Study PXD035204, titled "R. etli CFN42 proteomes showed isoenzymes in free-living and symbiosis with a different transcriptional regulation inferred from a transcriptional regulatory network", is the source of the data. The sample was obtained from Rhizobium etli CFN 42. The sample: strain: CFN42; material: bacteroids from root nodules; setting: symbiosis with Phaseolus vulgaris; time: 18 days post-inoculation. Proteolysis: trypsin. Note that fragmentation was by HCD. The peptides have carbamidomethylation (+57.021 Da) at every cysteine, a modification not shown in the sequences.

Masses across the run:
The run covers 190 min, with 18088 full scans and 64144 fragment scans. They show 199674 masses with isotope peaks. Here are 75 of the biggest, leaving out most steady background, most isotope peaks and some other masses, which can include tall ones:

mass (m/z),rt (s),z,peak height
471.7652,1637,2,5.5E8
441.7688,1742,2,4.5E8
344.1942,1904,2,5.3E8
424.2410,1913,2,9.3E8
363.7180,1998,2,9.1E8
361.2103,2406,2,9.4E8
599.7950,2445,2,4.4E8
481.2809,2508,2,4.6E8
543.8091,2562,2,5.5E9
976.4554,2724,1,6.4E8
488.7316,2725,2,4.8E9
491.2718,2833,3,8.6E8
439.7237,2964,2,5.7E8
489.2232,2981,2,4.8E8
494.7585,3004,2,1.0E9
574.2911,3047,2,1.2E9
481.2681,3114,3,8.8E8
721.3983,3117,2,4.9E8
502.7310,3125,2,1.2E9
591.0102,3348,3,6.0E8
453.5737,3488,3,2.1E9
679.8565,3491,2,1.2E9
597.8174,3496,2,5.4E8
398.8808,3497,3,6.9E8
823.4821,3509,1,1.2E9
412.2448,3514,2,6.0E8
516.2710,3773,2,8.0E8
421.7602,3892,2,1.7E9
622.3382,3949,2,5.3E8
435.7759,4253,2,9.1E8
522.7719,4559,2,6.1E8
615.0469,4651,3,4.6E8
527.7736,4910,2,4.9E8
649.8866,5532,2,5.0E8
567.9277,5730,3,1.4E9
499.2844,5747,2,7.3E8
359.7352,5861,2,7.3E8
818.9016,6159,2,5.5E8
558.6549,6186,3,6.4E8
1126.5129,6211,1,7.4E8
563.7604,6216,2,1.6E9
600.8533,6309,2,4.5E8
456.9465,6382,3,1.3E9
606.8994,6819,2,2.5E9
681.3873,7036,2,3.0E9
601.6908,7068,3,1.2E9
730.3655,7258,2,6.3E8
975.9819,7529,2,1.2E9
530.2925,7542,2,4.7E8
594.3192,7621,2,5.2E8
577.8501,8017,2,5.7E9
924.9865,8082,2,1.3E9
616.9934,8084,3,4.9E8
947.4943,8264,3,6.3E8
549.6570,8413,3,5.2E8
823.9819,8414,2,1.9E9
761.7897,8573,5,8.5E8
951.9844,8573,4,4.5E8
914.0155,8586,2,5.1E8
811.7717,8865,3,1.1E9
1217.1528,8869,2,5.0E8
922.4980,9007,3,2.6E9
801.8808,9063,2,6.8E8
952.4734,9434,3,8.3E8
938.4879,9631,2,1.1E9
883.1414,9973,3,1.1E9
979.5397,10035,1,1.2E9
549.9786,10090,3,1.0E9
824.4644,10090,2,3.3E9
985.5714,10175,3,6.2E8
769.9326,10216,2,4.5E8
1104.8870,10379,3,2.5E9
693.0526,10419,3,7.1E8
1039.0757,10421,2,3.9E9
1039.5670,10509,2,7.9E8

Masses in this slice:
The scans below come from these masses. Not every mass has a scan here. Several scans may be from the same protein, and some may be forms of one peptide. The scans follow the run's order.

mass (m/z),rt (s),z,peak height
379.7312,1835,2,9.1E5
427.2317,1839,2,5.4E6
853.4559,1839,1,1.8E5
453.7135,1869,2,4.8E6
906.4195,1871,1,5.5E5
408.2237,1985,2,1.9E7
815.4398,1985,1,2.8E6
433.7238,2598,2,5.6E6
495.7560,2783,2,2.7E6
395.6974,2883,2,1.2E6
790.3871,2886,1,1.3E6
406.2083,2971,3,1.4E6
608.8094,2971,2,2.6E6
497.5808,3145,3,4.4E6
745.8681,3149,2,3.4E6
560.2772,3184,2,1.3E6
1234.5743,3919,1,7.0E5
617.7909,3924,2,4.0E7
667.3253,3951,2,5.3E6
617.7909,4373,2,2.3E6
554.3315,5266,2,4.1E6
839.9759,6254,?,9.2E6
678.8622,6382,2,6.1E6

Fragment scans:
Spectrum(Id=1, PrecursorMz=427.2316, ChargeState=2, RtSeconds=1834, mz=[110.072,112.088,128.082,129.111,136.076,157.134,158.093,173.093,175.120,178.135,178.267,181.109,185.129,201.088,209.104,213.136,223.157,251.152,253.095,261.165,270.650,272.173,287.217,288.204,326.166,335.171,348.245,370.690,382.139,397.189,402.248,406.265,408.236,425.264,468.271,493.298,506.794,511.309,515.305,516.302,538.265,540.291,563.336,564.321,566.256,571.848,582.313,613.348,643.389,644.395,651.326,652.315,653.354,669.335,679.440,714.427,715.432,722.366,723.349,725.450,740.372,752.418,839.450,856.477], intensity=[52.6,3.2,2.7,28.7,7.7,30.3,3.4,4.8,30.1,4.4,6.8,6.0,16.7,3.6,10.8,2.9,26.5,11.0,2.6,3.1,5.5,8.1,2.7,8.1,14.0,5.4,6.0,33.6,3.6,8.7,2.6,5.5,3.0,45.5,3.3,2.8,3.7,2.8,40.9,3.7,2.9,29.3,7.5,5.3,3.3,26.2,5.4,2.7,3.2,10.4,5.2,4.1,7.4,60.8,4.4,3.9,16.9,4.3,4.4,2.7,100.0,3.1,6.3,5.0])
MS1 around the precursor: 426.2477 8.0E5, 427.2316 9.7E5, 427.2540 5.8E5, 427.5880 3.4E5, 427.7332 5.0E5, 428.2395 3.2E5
Candidate sequences:
1) IAEDHLR (high)
Ion assignments:
- 175.120: y1
- 288.204: y2
- 425.264: y3
- 540.291: y4
- 270.650: y4²⁺
- 669.335: y5
- 335.171: y5²⁺
- 740.372: y6
- 370.690: y6²⁺
- 185.129: b2
- 566.256: b5
- 158.093: y1-NH3
- 408.236: y3-NH3
- 651.326: y5-H2O
- 652.315: y5-NH3
- 326.166: y5-H2O²⁺
- 722.366: y6-H2O
- 723.349: y6-NH3
- 157.134: a2
- 538.265: a5
- 173.093: internal AE-CO
- 201.088: internal AE
- 223.157: internal HL-CO
- 251.152: internal HL
- 253.095: internal DH
- 382.139: internal EDH
- 110.072: immonium H
- 112.088: immonium R-NH3

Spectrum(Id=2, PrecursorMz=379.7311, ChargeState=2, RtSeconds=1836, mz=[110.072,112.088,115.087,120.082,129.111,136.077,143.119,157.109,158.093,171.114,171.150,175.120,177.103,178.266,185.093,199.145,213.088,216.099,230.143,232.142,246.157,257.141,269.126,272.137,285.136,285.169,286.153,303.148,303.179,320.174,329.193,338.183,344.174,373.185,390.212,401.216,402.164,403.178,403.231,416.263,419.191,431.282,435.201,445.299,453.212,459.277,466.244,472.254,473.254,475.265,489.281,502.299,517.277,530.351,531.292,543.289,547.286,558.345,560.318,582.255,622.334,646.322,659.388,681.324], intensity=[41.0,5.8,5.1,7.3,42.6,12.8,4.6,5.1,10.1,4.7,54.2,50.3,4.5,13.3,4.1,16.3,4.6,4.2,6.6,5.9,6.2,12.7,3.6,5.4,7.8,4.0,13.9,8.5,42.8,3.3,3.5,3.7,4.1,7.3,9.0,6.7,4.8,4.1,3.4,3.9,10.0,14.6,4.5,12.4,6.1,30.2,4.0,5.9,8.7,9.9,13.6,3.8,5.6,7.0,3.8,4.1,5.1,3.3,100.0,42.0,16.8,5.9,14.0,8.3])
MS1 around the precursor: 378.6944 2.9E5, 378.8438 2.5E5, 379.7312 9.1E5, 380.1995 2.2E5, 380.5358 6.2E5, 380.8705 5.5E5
Candidate sequences:
1) VVAVSQR (high)
Ion assignments:
- 175.120: y1
- 303.179: y2
- 390.212: y3
- 489.281: y4
- 560.318: y5
- 659.388: y6
- 199.145: b2
- 157.109: y1-H2O
- 158.093: y1-NH3
- 285.169: y2-H2O
- 286.153: y2-NH3
- 373.185: y3-NH3
- 472.254: y4-NH3
- 543.289: y5-NH3
- 171.150: a2
- 143.119: internal VA-CO
- 171.114: internal VA
- 216.099: internal SQ
- 112.088: immonium R-NH3

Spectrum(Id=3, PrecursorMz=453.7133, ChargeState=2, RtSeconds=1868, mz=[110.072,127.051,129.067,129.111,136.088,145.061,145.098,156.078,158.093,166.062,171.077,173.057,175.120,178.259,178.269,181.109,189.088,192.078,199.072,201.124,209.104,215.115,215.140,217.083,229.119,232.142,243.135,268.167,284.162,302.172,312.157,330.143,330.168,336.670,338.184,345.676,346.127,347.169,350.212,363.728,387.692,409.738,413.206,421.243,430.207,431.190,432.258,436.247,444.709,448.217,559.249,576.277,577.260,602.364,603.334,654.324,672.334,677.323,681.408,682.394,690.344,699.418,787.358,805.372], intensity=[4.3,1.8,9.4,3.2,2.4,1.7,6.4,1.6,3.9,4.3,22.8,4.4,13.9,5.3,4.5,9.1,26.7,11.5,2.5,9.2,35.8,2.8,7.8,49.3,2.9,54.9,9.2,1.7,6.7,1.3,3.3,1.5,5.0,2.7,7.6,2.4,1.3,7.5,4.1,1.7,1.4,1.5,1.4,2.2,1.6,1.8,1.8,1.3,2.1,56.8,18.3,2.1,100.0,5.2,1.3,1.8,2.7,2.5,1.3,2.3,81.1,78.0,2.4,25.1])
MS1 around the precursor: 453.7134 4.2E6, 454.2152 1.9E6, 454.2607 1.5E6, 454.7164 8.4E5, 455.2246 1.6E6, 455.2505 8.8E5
Candidate sequences:
1) TDIETDGR (high)
Ion assignments:
- 175.120: y1
- 232.142: y2
- 347.169: y3
- 448.217: y4
- 577.260: y5
- 690.344: y6
- 345.676: y6²⁺
- 805.372: y7
- 217.083: b2
- 330.168: b3
- 158.093: y1-NH3
- 215.115: y2-NH3
- 330.143: y3-NH3
- 430.207: y4-H2O
- 431.190: y4-NH3
- 559.249: y5-H2O
- 672.334: y6-H2O
- 336.670: y6-H2O²⁺
- 787.358: y7-H2O
- 199.072: b2-H2O
- 312.157: b3-H2O
- 189.088: a2
- 302.172: a3
- 444.709: prec-H2O²⁺
- 145.061: internal DG-CO
- 173.057: internal DG
- 201.124: internal DI-CO
- 215.140: internal IE-CO
- 229.119: internal DI
- 243.135: internal IE
- 346.127: internal ETD

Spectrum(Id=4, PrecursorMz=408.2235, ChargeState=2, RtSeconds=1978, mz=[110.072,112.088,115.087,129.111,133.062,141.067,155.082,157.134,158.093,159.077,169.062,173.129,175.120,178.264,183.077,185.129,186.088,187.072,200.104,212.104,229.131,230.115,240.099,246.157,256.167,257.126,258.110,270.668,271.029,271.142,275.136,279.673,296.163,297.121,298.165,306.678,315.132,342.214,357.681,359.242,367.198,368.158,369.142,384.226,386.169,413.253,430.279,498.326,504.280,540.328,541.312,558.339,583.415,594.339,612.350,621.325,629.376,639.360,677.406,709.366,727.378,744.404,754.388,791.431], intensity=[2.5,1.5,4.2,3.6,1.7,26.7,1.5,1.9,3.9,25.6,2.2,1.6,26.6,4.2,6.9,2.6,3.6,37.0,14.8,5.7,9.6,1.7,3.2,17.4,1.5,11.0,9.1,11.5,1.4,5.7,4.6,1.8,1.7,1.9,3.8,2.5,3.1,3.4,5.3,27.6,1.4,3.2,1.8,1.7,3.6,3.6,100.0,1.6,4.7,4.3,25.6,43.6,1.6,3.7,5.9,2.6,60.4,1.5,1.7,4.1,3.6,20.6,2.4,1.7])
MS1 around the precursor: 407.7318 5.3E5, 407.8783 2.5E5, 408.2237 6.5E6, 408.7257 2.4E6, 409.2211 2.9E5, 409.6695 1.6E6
Candidate sequences:
1) GQAEAIAR (fairly high)
Ion assignments:
- 175.120: y1
- 246.157: y2
- 359.242: y3
- 430.279: y4
- 186.088: b2
- 257.126: b3
- 386.169: b4
- 342.214: y3-NH3
- 413.253: y4-NH3
- 541.312: y5-H2O
- 612.350: y6-H2O
- 306.678: y6-H2O²⁺
- 169.062: b2-NH3
- 240.099: b3-NH3
- 368.158: b4-H2O
- 369.142: b4-NH3
- 158.093: a2
- 229.131: a3
- 157.134: internal AI-CO
- 185.129: internal AI
- 200.104: internal QA
- 256.167: internal AIA
- 112.088: immonium R-NH3

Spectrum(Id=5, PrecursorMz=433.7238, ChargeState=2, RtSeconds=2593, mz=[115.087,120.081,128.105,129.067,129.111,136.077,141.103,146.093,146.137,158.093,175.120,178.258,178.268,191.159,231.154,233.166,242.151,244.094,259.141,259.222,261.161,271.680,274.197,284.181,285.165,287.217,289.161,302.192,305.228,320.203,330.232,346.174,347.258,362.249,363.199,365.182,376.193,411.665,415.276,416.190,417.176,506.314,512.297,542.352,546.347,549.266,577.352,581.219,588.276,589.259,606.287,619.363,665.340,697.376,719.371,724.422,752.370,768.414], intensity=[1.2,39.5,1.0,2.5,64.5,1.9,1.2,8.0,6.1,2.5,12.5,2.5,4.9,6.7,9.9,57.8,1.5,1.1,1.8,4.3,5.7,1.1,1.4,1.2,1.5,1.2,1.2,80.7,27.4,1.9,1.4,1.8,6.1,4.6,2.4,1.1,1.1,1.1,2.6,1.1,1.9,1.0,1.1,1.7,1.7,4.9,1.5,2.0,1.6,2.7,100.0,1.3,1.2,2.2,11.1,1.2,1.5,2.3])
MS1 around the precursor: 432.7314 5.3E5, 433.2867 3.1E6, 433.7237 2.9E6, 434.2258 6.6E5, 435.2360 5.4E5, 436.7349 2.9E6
Candidate sequences:
1) FIGDASTR (high)
Ion assignments:
- 175.120: y1
- 363.199: y3
- 549.266: y5
- 606.287: y6
- 719.371: y7
- 261.161: b2
- 158.093: y1-NH3
- 259.141: y2-NH3
- 346.174: y3-NH3
- 588.276: y6-H2O
- 589.259: y6-NH3
- 233.166: a2
- 244.094: internal GDA
- 120.081: immonium F

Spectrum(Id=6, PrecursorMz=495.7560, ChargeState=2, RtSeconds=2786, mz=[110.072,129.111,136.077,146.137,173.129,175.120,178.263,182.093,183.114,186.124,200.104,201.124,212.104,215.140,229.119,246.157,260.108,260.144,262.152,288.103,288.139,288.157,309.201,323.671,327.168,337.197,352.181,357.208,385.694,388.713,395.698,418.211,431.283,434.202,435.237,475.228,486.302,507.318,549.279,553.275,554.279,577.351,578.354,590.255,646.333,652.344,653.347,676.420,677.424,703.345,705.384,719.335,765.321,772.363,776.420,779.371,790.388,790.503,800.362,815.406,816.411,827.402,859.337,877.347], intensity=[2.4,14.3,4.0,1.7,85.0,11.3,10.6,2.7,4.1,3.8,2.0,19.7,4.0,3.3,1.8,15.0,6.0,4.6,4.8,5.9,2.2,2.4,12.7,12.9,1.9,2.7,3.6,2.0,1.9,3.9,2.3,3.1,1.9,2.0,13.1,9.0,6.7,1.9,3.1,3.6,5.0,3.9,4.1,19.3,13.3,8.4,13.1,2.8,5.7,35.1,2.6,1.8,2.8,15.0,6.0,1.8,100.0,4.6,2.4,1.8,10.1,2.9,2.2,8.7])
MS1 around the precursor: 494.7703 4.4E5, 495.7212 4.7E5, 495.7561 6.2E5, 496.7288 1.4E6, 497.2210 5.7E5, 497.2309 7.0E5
Candidate sequences:
1) SISGPNPYR (high)
Ion assignments:
- 175.120: y1
- 435.237: y3
- 549.279: y4
- 646.333: y5
- 323.671: y5²⁺
- 352.181: y6²⁺
- 790.388: y7
- 395.698: y7²⁺
- 201.124: b2
- 288.157: b3
- 418.211: y3-NH3
- 183.114: b2-H2O
- 327.168: b4-H2O
- 173.129: a2
- 212.104: internal PN
- 136.077: immonium Y

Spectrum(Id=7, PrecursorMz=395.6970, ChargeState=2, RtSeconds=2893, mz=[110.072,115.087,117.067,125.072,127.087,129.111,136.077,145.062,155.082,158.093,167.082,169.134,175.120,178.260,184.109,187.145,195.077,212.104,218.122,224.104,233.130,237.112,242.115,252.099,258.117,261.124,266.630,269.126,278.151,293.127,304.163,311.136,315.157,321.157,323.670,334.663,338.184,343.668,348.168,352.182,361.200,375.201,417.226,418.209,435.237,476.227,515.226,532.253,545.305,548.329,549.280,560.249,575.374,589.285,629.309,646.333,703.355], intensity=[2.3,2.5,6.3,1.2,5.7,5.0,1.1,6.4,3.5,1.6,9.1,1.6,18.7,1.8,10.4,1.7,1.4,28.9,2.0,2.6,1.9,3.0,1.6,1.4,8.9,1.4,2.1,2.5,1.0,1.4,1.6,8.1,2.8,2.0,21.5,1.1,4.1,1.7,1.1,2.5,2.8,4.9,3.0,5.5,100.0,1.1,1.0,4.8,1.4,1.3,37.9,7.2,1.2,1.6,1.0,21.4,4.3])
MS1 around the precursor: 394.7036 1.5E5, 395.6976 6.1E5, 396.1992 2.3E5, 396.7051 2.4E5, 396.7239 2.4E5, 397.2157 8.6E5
Compared with scan 6, this peptide measures about 200.12 Da lighter. Shared peaks include scan 6's y1, y3, y4, y5, y5²⁺ and y6²⁺.
Candidate sequences:
1) SGPNPYR (high)
Ion assignments:
- 175.120: y1
- 338.184: y2
- 435.237: y3
- 549.280: y4
- 646.333: y5
- 323.670: y5²⁺
- 703.355: y6
- 352.182: y6²⁺
- 145.062: b2
- 242.115: b3
- 158.093: y1-NH3
- 321.157: y2-NH3
- 417.226: y3-H2O
- 418.209: y3-NH3
- 532.253: y4-NH3
- 266.630: y4-NH3²⁺
- 629.309: y5-NH3
- 315.157: y5-NH3²⁺
- 343.668: y6-NH3²⁺
- 224.104: b3-H2O
- 117.067: a2
- 127.087: internal GP-CO
- 155.082: internal GP
- 184.109: internal PN-CO
- 212.104: internal PN
- 233.130: internal PY-CO
- 261.124: internal PY
- 269.126: internal GPN
- 136.077: immonium Y

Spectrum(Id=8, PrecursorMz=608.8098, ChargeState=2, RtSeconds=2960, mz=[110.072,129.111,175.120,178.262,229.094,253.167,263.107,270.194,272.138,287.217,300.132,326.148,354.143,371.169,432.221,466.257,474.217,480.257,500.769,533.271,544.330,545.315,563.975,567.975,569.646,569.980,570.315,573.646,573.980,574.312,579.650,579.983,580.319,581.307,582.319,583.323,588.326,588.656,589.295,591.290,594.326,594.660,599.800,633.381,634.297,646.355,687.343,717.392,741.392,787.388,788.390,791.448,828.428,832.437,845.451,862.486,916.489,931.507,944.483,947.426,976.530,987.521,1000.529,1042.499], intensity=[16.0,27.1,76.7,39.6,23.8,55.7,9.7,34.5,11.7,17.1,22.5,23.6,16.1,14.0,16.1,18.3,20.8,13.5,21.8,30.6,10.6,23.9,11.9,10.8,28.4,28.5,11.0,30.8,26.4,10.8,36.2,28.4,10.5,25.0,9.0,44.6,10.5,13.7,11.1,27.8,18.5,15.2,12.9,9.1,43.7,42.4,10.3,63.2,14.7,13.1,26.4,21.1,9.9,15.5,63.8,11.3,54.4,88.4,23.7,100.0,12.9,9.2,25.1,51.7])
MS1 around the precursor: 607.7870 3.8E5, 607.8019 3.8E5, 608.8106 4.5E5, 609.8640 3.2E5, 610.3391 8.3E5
Candidate sequences:
1) GGNAAQALTGAER via the M+1 peak (fairly high)
Ion assignments:
- 175.120: y1
- 432.221: y4
- 533.271: y5
- 646.355: y6
- 717.392: y7
- 845.451: y8
- 916.489: y9
- 987.521: y10
- 229.094: b3
- 300.132: b4
- 371.169: b5
- 828.428: y8-NH3
- 354.143: b5-NH3
- 272.138: a4
- 599.800: prec-NH3²⁺

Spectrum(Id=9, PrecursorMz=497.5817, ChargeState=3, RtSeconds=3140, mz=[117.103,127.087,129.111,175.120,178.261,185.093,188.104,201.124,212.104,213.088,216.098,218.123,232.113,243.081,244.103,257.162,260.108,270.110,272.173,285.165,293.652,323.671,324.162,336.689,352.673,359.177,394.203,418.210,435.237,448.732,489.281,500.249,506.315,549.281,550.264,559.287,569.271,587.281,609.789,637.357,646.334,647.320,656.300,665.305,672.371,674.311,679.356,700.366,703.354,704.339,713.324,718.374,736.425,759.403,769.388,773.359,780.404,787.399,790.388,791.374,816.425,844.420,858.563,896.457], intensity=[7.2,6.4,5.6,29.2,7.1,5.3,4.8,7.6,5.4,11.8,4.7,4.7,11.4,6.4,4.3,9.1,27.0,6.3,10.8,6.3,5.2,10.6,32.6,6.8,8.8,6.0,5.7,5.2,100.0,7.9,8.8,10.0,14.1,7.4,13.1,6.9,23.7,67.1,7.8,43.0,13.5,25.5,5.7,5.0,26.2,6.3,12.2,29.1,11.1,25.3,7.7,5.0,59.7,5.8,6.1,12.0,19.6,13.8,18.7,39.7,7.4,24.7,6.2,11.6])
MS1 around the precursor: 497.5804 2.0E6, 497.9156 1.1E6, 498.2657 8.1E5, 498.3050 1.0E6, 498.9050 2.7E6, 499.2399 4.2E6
Candidate sequences:
1) VRDESISGPN(deam)PYR (high)
Ion assignments:
- 175.120: y1
- 435.237: y3
- 218.123: y3²⁺
- 550.264: y4
- 647.320: y5
- 324.162: y5²⁺
- 704.339: y6
- 352.673: y6²⁺
- 791.374: y7
- 500.249: b4
- 587.281: b5
- 700.366: b6
- 787.399: b7
- 394.203: b7²⁺
- 844.420: b8
- 418.210: y3-NH3
- 773.359: y7-H2O
- 569.271: b5-H2O
- 769.388: b7-H2O
- 559.287: a5
- 672.371: a6
- 759.403: a7
- 816.425: a8
- 185.093: internal PN(deam)-CO
- 201.124: internal SI
- 213.088: internal PN(deam)
- 270.110: internal GPN(deam)

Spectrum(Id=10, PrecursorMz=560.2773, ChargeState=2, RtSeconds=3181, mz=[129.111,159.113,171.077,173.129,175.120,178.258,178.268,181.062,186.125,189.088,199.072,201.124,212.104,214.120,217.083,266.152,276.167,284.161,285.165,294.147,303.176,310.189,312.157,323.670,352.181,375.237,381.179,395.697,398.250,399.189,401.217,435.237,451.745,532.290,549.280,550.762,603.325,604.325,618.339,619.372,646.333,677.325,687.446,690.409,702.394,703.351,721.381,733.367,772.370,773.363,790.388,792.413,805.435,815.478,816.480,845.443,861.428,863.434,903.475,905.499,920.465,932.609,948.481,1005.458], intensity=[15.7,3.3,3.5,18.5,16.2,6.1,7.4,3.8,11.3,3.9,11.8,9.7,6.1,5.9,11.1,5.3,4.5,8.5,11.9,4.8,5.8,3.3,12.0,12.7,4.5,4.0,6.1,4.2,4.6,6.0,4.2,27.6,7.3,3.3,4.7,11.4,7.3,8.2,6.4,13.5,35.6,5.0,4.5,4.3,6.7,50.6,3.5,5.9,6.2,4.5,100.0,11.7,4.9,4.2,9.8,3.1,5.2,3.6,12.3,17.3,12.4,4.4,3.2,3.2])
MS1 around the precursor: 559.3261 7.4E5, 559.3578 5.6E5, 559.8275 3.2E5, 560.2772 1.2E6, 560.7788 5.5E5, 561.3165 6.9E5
Compared with scan 6, the neutral mass is about 129.04 Da heavier. The peaks in common include scan 6's y1, y3, y4, y5, y5²⁺, y6²⁺, y7 and y7²⁺.
Candidate sequences:
1) ESISGPNPYR (high)
Ion assignments:
- 175.120: y1
- 435.237: y3
- 549.280: y4
- 646.333: y5
- 323.670: y5²⁺
- 703.351: y6
- 352.181: y6²⁺
- 790.388: y7
- 395.697: y7²⁺
- 903.475: y8
- 217.083: b2
- 772.370: y7-H2O
- 773.363: y7-NH3
- 199.072: b2-H2O
- 312.157: b3-H2O
- 399.189: b4-H2O
- 189.088: a2
- 173.129: internal SI-CO
- 201.124: internal SI
- 212.104: internal PN

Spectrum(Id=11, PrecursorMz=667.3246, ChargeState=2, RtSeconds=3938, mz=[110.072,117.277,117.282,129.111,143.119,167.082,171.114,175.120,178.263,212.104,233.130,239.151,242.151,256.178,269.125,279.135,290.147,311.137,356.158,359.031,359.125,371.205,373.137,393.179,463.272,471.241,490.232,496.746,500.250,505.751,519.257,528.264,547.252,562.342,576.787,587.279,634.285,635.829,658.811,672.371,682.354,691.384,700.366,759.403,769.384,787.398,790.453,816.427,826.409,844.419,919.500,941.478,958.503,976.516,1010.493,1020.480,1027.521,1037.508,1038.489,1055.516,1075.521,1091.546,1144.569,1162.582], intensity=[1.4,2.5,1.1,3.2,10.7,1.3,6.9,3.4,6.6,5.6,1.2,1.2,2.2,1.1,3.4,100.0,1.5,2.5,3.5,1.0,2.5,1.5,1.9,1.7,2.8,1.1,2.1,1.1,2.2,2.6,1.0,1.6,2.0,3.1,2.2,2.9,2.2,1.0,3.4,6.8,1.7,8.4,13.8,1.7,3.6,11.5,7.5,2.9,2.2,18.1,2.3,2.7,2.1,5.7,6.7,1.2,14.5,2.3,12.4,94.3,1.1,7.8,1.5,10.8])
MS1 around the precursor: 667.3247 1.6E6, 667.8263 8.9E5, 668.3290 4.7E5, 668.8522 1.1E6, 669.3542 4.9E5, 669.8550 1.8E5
Relative to scan 9, the neutral mass is about 157.09 Da lighter. Recurring here: scan 9's b4, b5, b6, b7 and b8. Shifted by that mass: scan 9's y4 to 393.179 (y3 here), y5 to 490.232 (y4 here), y6 to 547.252 (y5 here), y7 to 634.285 (y6 here).
Candidate sequences:
1) VRDESISGPNPY (high)
Ion assignments:
- 279.135: y2
- 393.179: y3
- 490.232: y4
- 547.252: y5
- 634.285: y6
- 256.178: b2
- 371.205: b3
- 500.250: b4
- 587.279: b5
- 700.366: b6
- 787.398: b7
- 844.419: b8
- 941.478: b9
- 471.241: b9²⁺
- 1055.516: b10
- 528.264: b10²⁺
- 576.787: b11²⁺
- 239.151: b2-NH3
- 682.354: b6-H2O
- 769.384: b7-H2O
- 826.409: b8-H2O
- 1037.508: b10-H2O
- 1038.489: b10-NH3
- 519.257: b10-H2O²⁺
- 672.371: a6
- 759.403: a7
- 816.427: a8
- 1027.521: a10
- 658.811: prec-NH3²⁺
- 212.104: internal PN
- 269.125: internal GPN
- 356.158: internal SGPN

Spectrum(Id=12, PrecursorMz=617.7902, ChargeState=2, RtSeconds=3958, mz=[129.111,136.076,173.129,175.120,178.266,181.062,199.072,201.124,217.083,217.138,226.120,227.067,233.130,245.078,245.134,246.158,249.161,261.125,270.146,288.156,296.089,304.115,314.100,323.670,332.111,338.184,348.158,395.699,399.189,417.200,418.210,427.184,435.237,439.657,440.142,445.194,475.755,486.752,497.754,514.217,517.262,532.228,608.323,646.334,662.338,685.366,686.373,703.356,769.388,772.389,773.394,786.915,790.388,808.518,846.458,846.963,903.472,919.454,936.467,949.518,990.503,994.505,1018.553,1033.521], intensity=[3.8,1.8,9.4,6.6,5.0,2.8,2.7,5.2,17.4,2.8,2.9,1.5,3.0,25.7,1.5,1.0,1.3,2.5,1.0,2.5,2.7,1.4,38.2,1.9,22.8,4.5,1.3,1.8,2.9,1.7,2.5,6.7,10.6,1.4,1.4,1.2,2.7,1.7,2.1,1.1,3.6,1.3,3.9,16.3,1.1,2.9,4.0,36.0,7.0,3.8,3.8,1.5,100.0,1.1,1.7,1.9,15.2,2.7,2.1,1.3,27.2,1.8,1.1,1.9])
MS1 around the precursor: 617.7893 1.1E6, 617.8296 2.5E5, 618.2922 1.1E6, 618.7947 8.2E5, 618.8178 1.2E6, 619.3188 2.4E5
Against scan 10, the neutral mass is about 115.03 Da heavier. The peaks in common include scan 10's y1, y3, y5, y5²⁺, y6, y7, y7²⁺ and y8. Shifted by that mass: that scan's b2 to 332.111 (b3 here).
Candidate sequences:
1) DESISGPNPYR (high)
Ion assignments:
- 175.120: y1
- 338.184: y2
- 435.237: y3
- 646.334: y5
- 323.670: y5²⁺
- 703.356: y6
- 790.388: y7
- 395.699: y7²⁺
- 903.472: y8
- 990.503: y9
- 245.078: b2
- 332.111: b3
- 445.194: b4
- 532.228: b5
- 418.210: y3-NH3
- 486.752: y9-H2O²⁺
- 227.067: b2-H2O
- 314.100: b3-H2O
- 427.184: b4-H2O
- 514.217: b5-H2O
- 217.083: a2
- 304.115: a3
- 417.200: a4
- 173.129: internal SI-CO
- 201.124: internal SI
- 233.130: internal PY-CO
- 261.125: internal PY
- 270.146: internal SIS-H2O
- 288.156: internal SIS
- 136.076: immonium Y

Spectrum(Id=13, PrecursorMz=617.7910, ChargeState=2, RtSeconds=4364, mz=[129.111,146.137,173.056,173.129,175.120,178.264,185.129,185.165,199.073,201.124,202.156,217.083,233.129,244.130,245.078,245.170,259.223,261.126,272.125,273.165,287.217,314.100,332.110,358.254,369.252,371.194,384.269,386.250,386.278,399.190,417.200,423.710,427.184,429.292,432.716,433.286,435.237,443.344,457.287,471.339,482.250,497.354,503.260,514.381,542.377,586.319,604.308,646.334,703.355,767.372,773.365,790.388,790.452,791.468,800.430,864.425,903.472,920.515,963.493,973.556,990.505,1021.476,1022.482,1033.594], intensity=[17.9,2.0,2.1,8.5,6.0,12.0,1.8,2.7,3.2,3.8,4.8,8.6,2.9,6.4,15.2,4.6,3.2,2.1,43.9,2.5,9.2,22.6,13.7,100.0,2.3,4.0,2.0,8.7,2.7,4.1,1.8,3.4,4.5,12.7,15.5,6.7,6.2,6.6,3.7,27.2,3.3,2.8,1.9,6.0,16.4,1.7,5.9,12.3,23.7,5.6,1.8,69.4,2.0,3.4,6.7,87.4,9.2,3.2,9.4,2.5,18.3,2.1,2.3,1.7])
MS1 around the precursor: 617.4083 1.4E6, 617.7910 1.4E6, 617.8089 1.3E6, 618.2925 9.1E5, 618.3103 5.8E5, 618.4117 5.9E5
The same precursor as scan 12, but 7 min later. Shared peaks include that scan's b3, y1, y3, y5, y6, y7, y8 and y9.
Candidate sequences:
1) DESISGPNPYR (high)
Ion assignments:
- 175.120: y1
- 435.237: y3
- 646.334: y5
- 703.355: y6
- 790.388: y7
- 903.472: y8
- 990.505: y9
- 245.078: b2
- 332.110: b3
- 773.365: y7-NH3
- 314.100: b3-H2O
- 427.184: b4-H2O
- 217.083: a2
- 417.200: internal ESIS
Likely co-fragmented peptide: DGVVPYTAQER [z=2] - b2 173.056, b3 272.125, b4 371.194, y4 503.260, y5 604.308, y6 767.372, y7 864.425, y8 963.493

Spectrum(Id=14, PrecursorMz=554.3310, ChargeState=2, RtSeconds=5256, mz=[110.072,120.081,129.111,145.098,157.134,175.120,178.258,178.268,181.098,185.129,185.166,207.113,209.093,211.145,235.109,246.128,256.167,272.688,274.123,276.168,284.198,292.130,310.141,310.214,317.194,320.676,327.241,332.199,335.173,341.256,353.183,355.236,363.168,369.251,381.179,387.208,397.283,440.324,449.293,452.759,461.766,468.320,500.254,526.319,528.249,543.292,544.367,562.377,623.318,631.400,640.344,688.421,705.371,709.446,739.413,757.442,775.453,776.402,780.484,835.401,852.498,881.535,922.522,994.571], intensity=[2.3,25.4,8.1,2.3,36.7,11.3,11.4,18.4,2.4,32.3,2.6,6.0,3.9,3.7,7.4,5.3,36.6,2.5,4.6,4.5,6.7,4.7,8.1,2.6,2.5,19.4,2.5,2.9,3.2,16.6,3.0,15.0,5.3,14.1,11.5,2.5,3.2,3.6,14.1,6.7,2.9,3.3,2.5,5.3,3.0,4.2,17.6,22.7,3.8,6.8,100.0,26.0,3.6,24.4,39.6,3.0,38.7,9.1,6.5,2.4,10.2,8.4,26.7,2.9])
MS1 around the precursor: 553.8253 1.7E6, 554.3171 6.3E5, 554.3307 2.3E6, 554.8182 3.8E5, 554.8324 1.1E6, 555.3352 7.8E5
Candidate sequences:
1) LAAIVPPEAAR (high)
Ion assignments:
- 175.120: y1
- 317.194: y3
- 543.292: y5
- 640.344: y6
- 320.676: y6²⁺
- 739.413: y7
- 852.498: y8
- 994.571: y10
- 185.129: b2
- 256.167: b3
- 369.251: b4
- 468.320: b5
- 623.318: y6-NH3
- 157.134: a2
- 341.256: a4
- 440.324: a5
- 284.198: internal AIV
- 310.214: internal IVP
- 355.236: internal AAIV

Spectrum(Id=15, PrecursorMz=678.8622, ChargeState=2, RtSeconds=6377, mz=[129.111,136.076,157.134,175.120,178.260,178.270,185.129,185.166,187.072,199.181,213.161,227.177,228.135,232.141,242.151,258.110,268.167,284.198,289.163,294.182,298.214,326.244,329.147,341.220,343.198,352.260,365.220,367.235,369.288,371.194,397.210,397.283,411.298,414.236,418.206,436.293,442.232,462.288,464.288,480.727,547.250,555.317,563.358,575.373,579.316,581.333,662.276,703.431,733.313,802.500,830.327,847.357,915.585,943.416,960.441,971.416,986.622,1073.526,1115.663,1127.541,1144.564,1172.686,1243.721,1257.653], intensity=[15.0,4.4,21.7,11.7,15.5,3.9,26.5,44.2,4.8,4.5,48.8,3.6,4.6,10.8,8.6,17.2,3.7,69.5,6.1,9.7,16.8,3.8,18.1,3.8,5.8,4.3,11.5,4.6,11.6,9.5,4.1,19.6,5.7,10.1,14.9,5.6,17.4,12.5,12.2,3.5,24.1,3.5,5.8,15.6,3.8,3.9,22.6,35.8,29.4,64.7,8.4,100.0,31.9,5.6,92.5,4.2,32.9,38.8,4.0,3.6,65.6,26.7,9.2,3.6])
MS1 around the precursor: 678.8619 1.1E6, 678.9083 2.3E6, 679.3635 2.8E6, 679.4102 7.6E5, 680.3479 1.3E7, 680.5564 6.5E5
Candidate sequences:
1) VLALLNADEGEGR (high)
Ion assignments:
- 175.120: y1
- 232.141: y2
- 418.206: y4
- 547.250: y5
- 662.276: y6
- 733.313: y7
- 847.357: y8
- 960.441: y9
- 480.727: y9²⁺
- 1073.526: y10
- 1144.564: y11
- 1257.653: y12
- 213.161: b2
- 284.198: b3
- 397.283: b4
- 830.327: y8-NH3
- 943.416: y9-NH3
- 1127.541: y11-NH3
- 185.166: a2
- 369.288: a4
- 157.134: internal LA-CO
- 185.129: internal LA
- 187.072: internal AD
- 199.181: internal LL-CO
- 227.177: internal LL
- 228.135: internal LN
- 298.214: internal LAL
- 341.220: internal LLN
- 411.298: internal LALL

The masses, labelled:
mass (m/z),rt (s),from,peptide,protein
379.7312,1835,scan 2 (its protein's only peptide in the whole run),VVAVSQR,HTH-type transcriptional regulator TtuA (Q2K1U4) (rests on one peptide)
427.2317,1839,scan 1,IAEDHLR,Poly(A) polymerase domain-containing protein (A0AAN1BHH6)
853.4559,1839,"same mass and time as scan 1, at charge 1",IAEDHLR,Poly(A) polymerase domain-containing protein (A0AAN1BHH6)
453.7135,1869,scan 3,TDIETDGR,Poly(A) polymerase domain-containing protein (A0AAN1BHH6)
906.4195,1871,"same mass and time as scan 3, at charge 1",TDIETDGR,Poly(A) polymerase domain-containing protein (A0AAN1BHH6)
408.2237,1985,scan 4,GQAEAIAR,-
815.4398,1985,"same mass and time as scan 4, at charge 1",GQAEAIAR,-
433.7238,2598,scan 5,FIGDASTR,Poly(A) polymerase domain-containing protein (A0AAN1BHH6)
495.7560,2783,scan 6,SISGPNPYR,Peroxiredoxin (O69777)
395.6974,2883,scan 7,SGPNPYR,Peroxiredoxin (O69777)
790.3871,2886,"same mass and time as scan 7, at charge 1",SGPNPYR,Peroxiredoxin (O69777)
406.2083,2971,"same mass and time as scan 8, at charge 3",GGNAAQALTGAER via the M+1 peak,Uncharacterized protein (Q2K8H8)
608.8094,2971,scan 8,GGNAAQALTGAER via the M+1 peak,Uncharacterized protein (Q2K8H8)
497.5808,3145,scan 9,VRDESISGPN(deam)PYR,Peroxiredoxin (O69777)
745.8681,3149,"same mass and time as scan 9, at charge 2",VRDESISGPN(deam)PYR,Peroxiredoxin (O69777)
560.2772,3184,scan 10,ESISGPNPYR,Peroxiredoxin (O69777)
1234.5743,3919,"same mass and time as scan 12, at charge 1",DESISGPNPYR,Peroxiredoxin (O69777)
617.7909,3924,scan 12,DESISGPNPYR,Peroxiredoxin (O69777)
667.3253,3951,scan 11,VRDESISGPNPY,Peroxiredoxin (O69777)
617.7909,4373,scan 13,DESISGPNPYR,Peroxiredoxin (O69777)
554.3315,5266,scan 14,LAAIVPPEAAR,Poly(A) polymerase domain-containing protein (A0AAN1BHH6)
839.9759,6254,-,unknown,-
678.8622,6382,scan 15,VLALLNADEGEGR,Poly(A) polymerase domain-containing protein (A0AAN1BHH6)

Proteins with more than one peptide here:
- Scans 1, 3, 5, 14 and 15: 5 peptides of Poly(A) polymerase domain-containing protein (NXC12_CH03164, A0AAN1BHH6). These scans cover residues 18-30, 96-103, 152-166 and 266-276 of its 417 residues.
- Scans 6, 7, 9, 10, 11, 12 and 13: 6 peptides of Peroxiredoxin (O69777). These scans cover residues 16-28 of its 179 residues.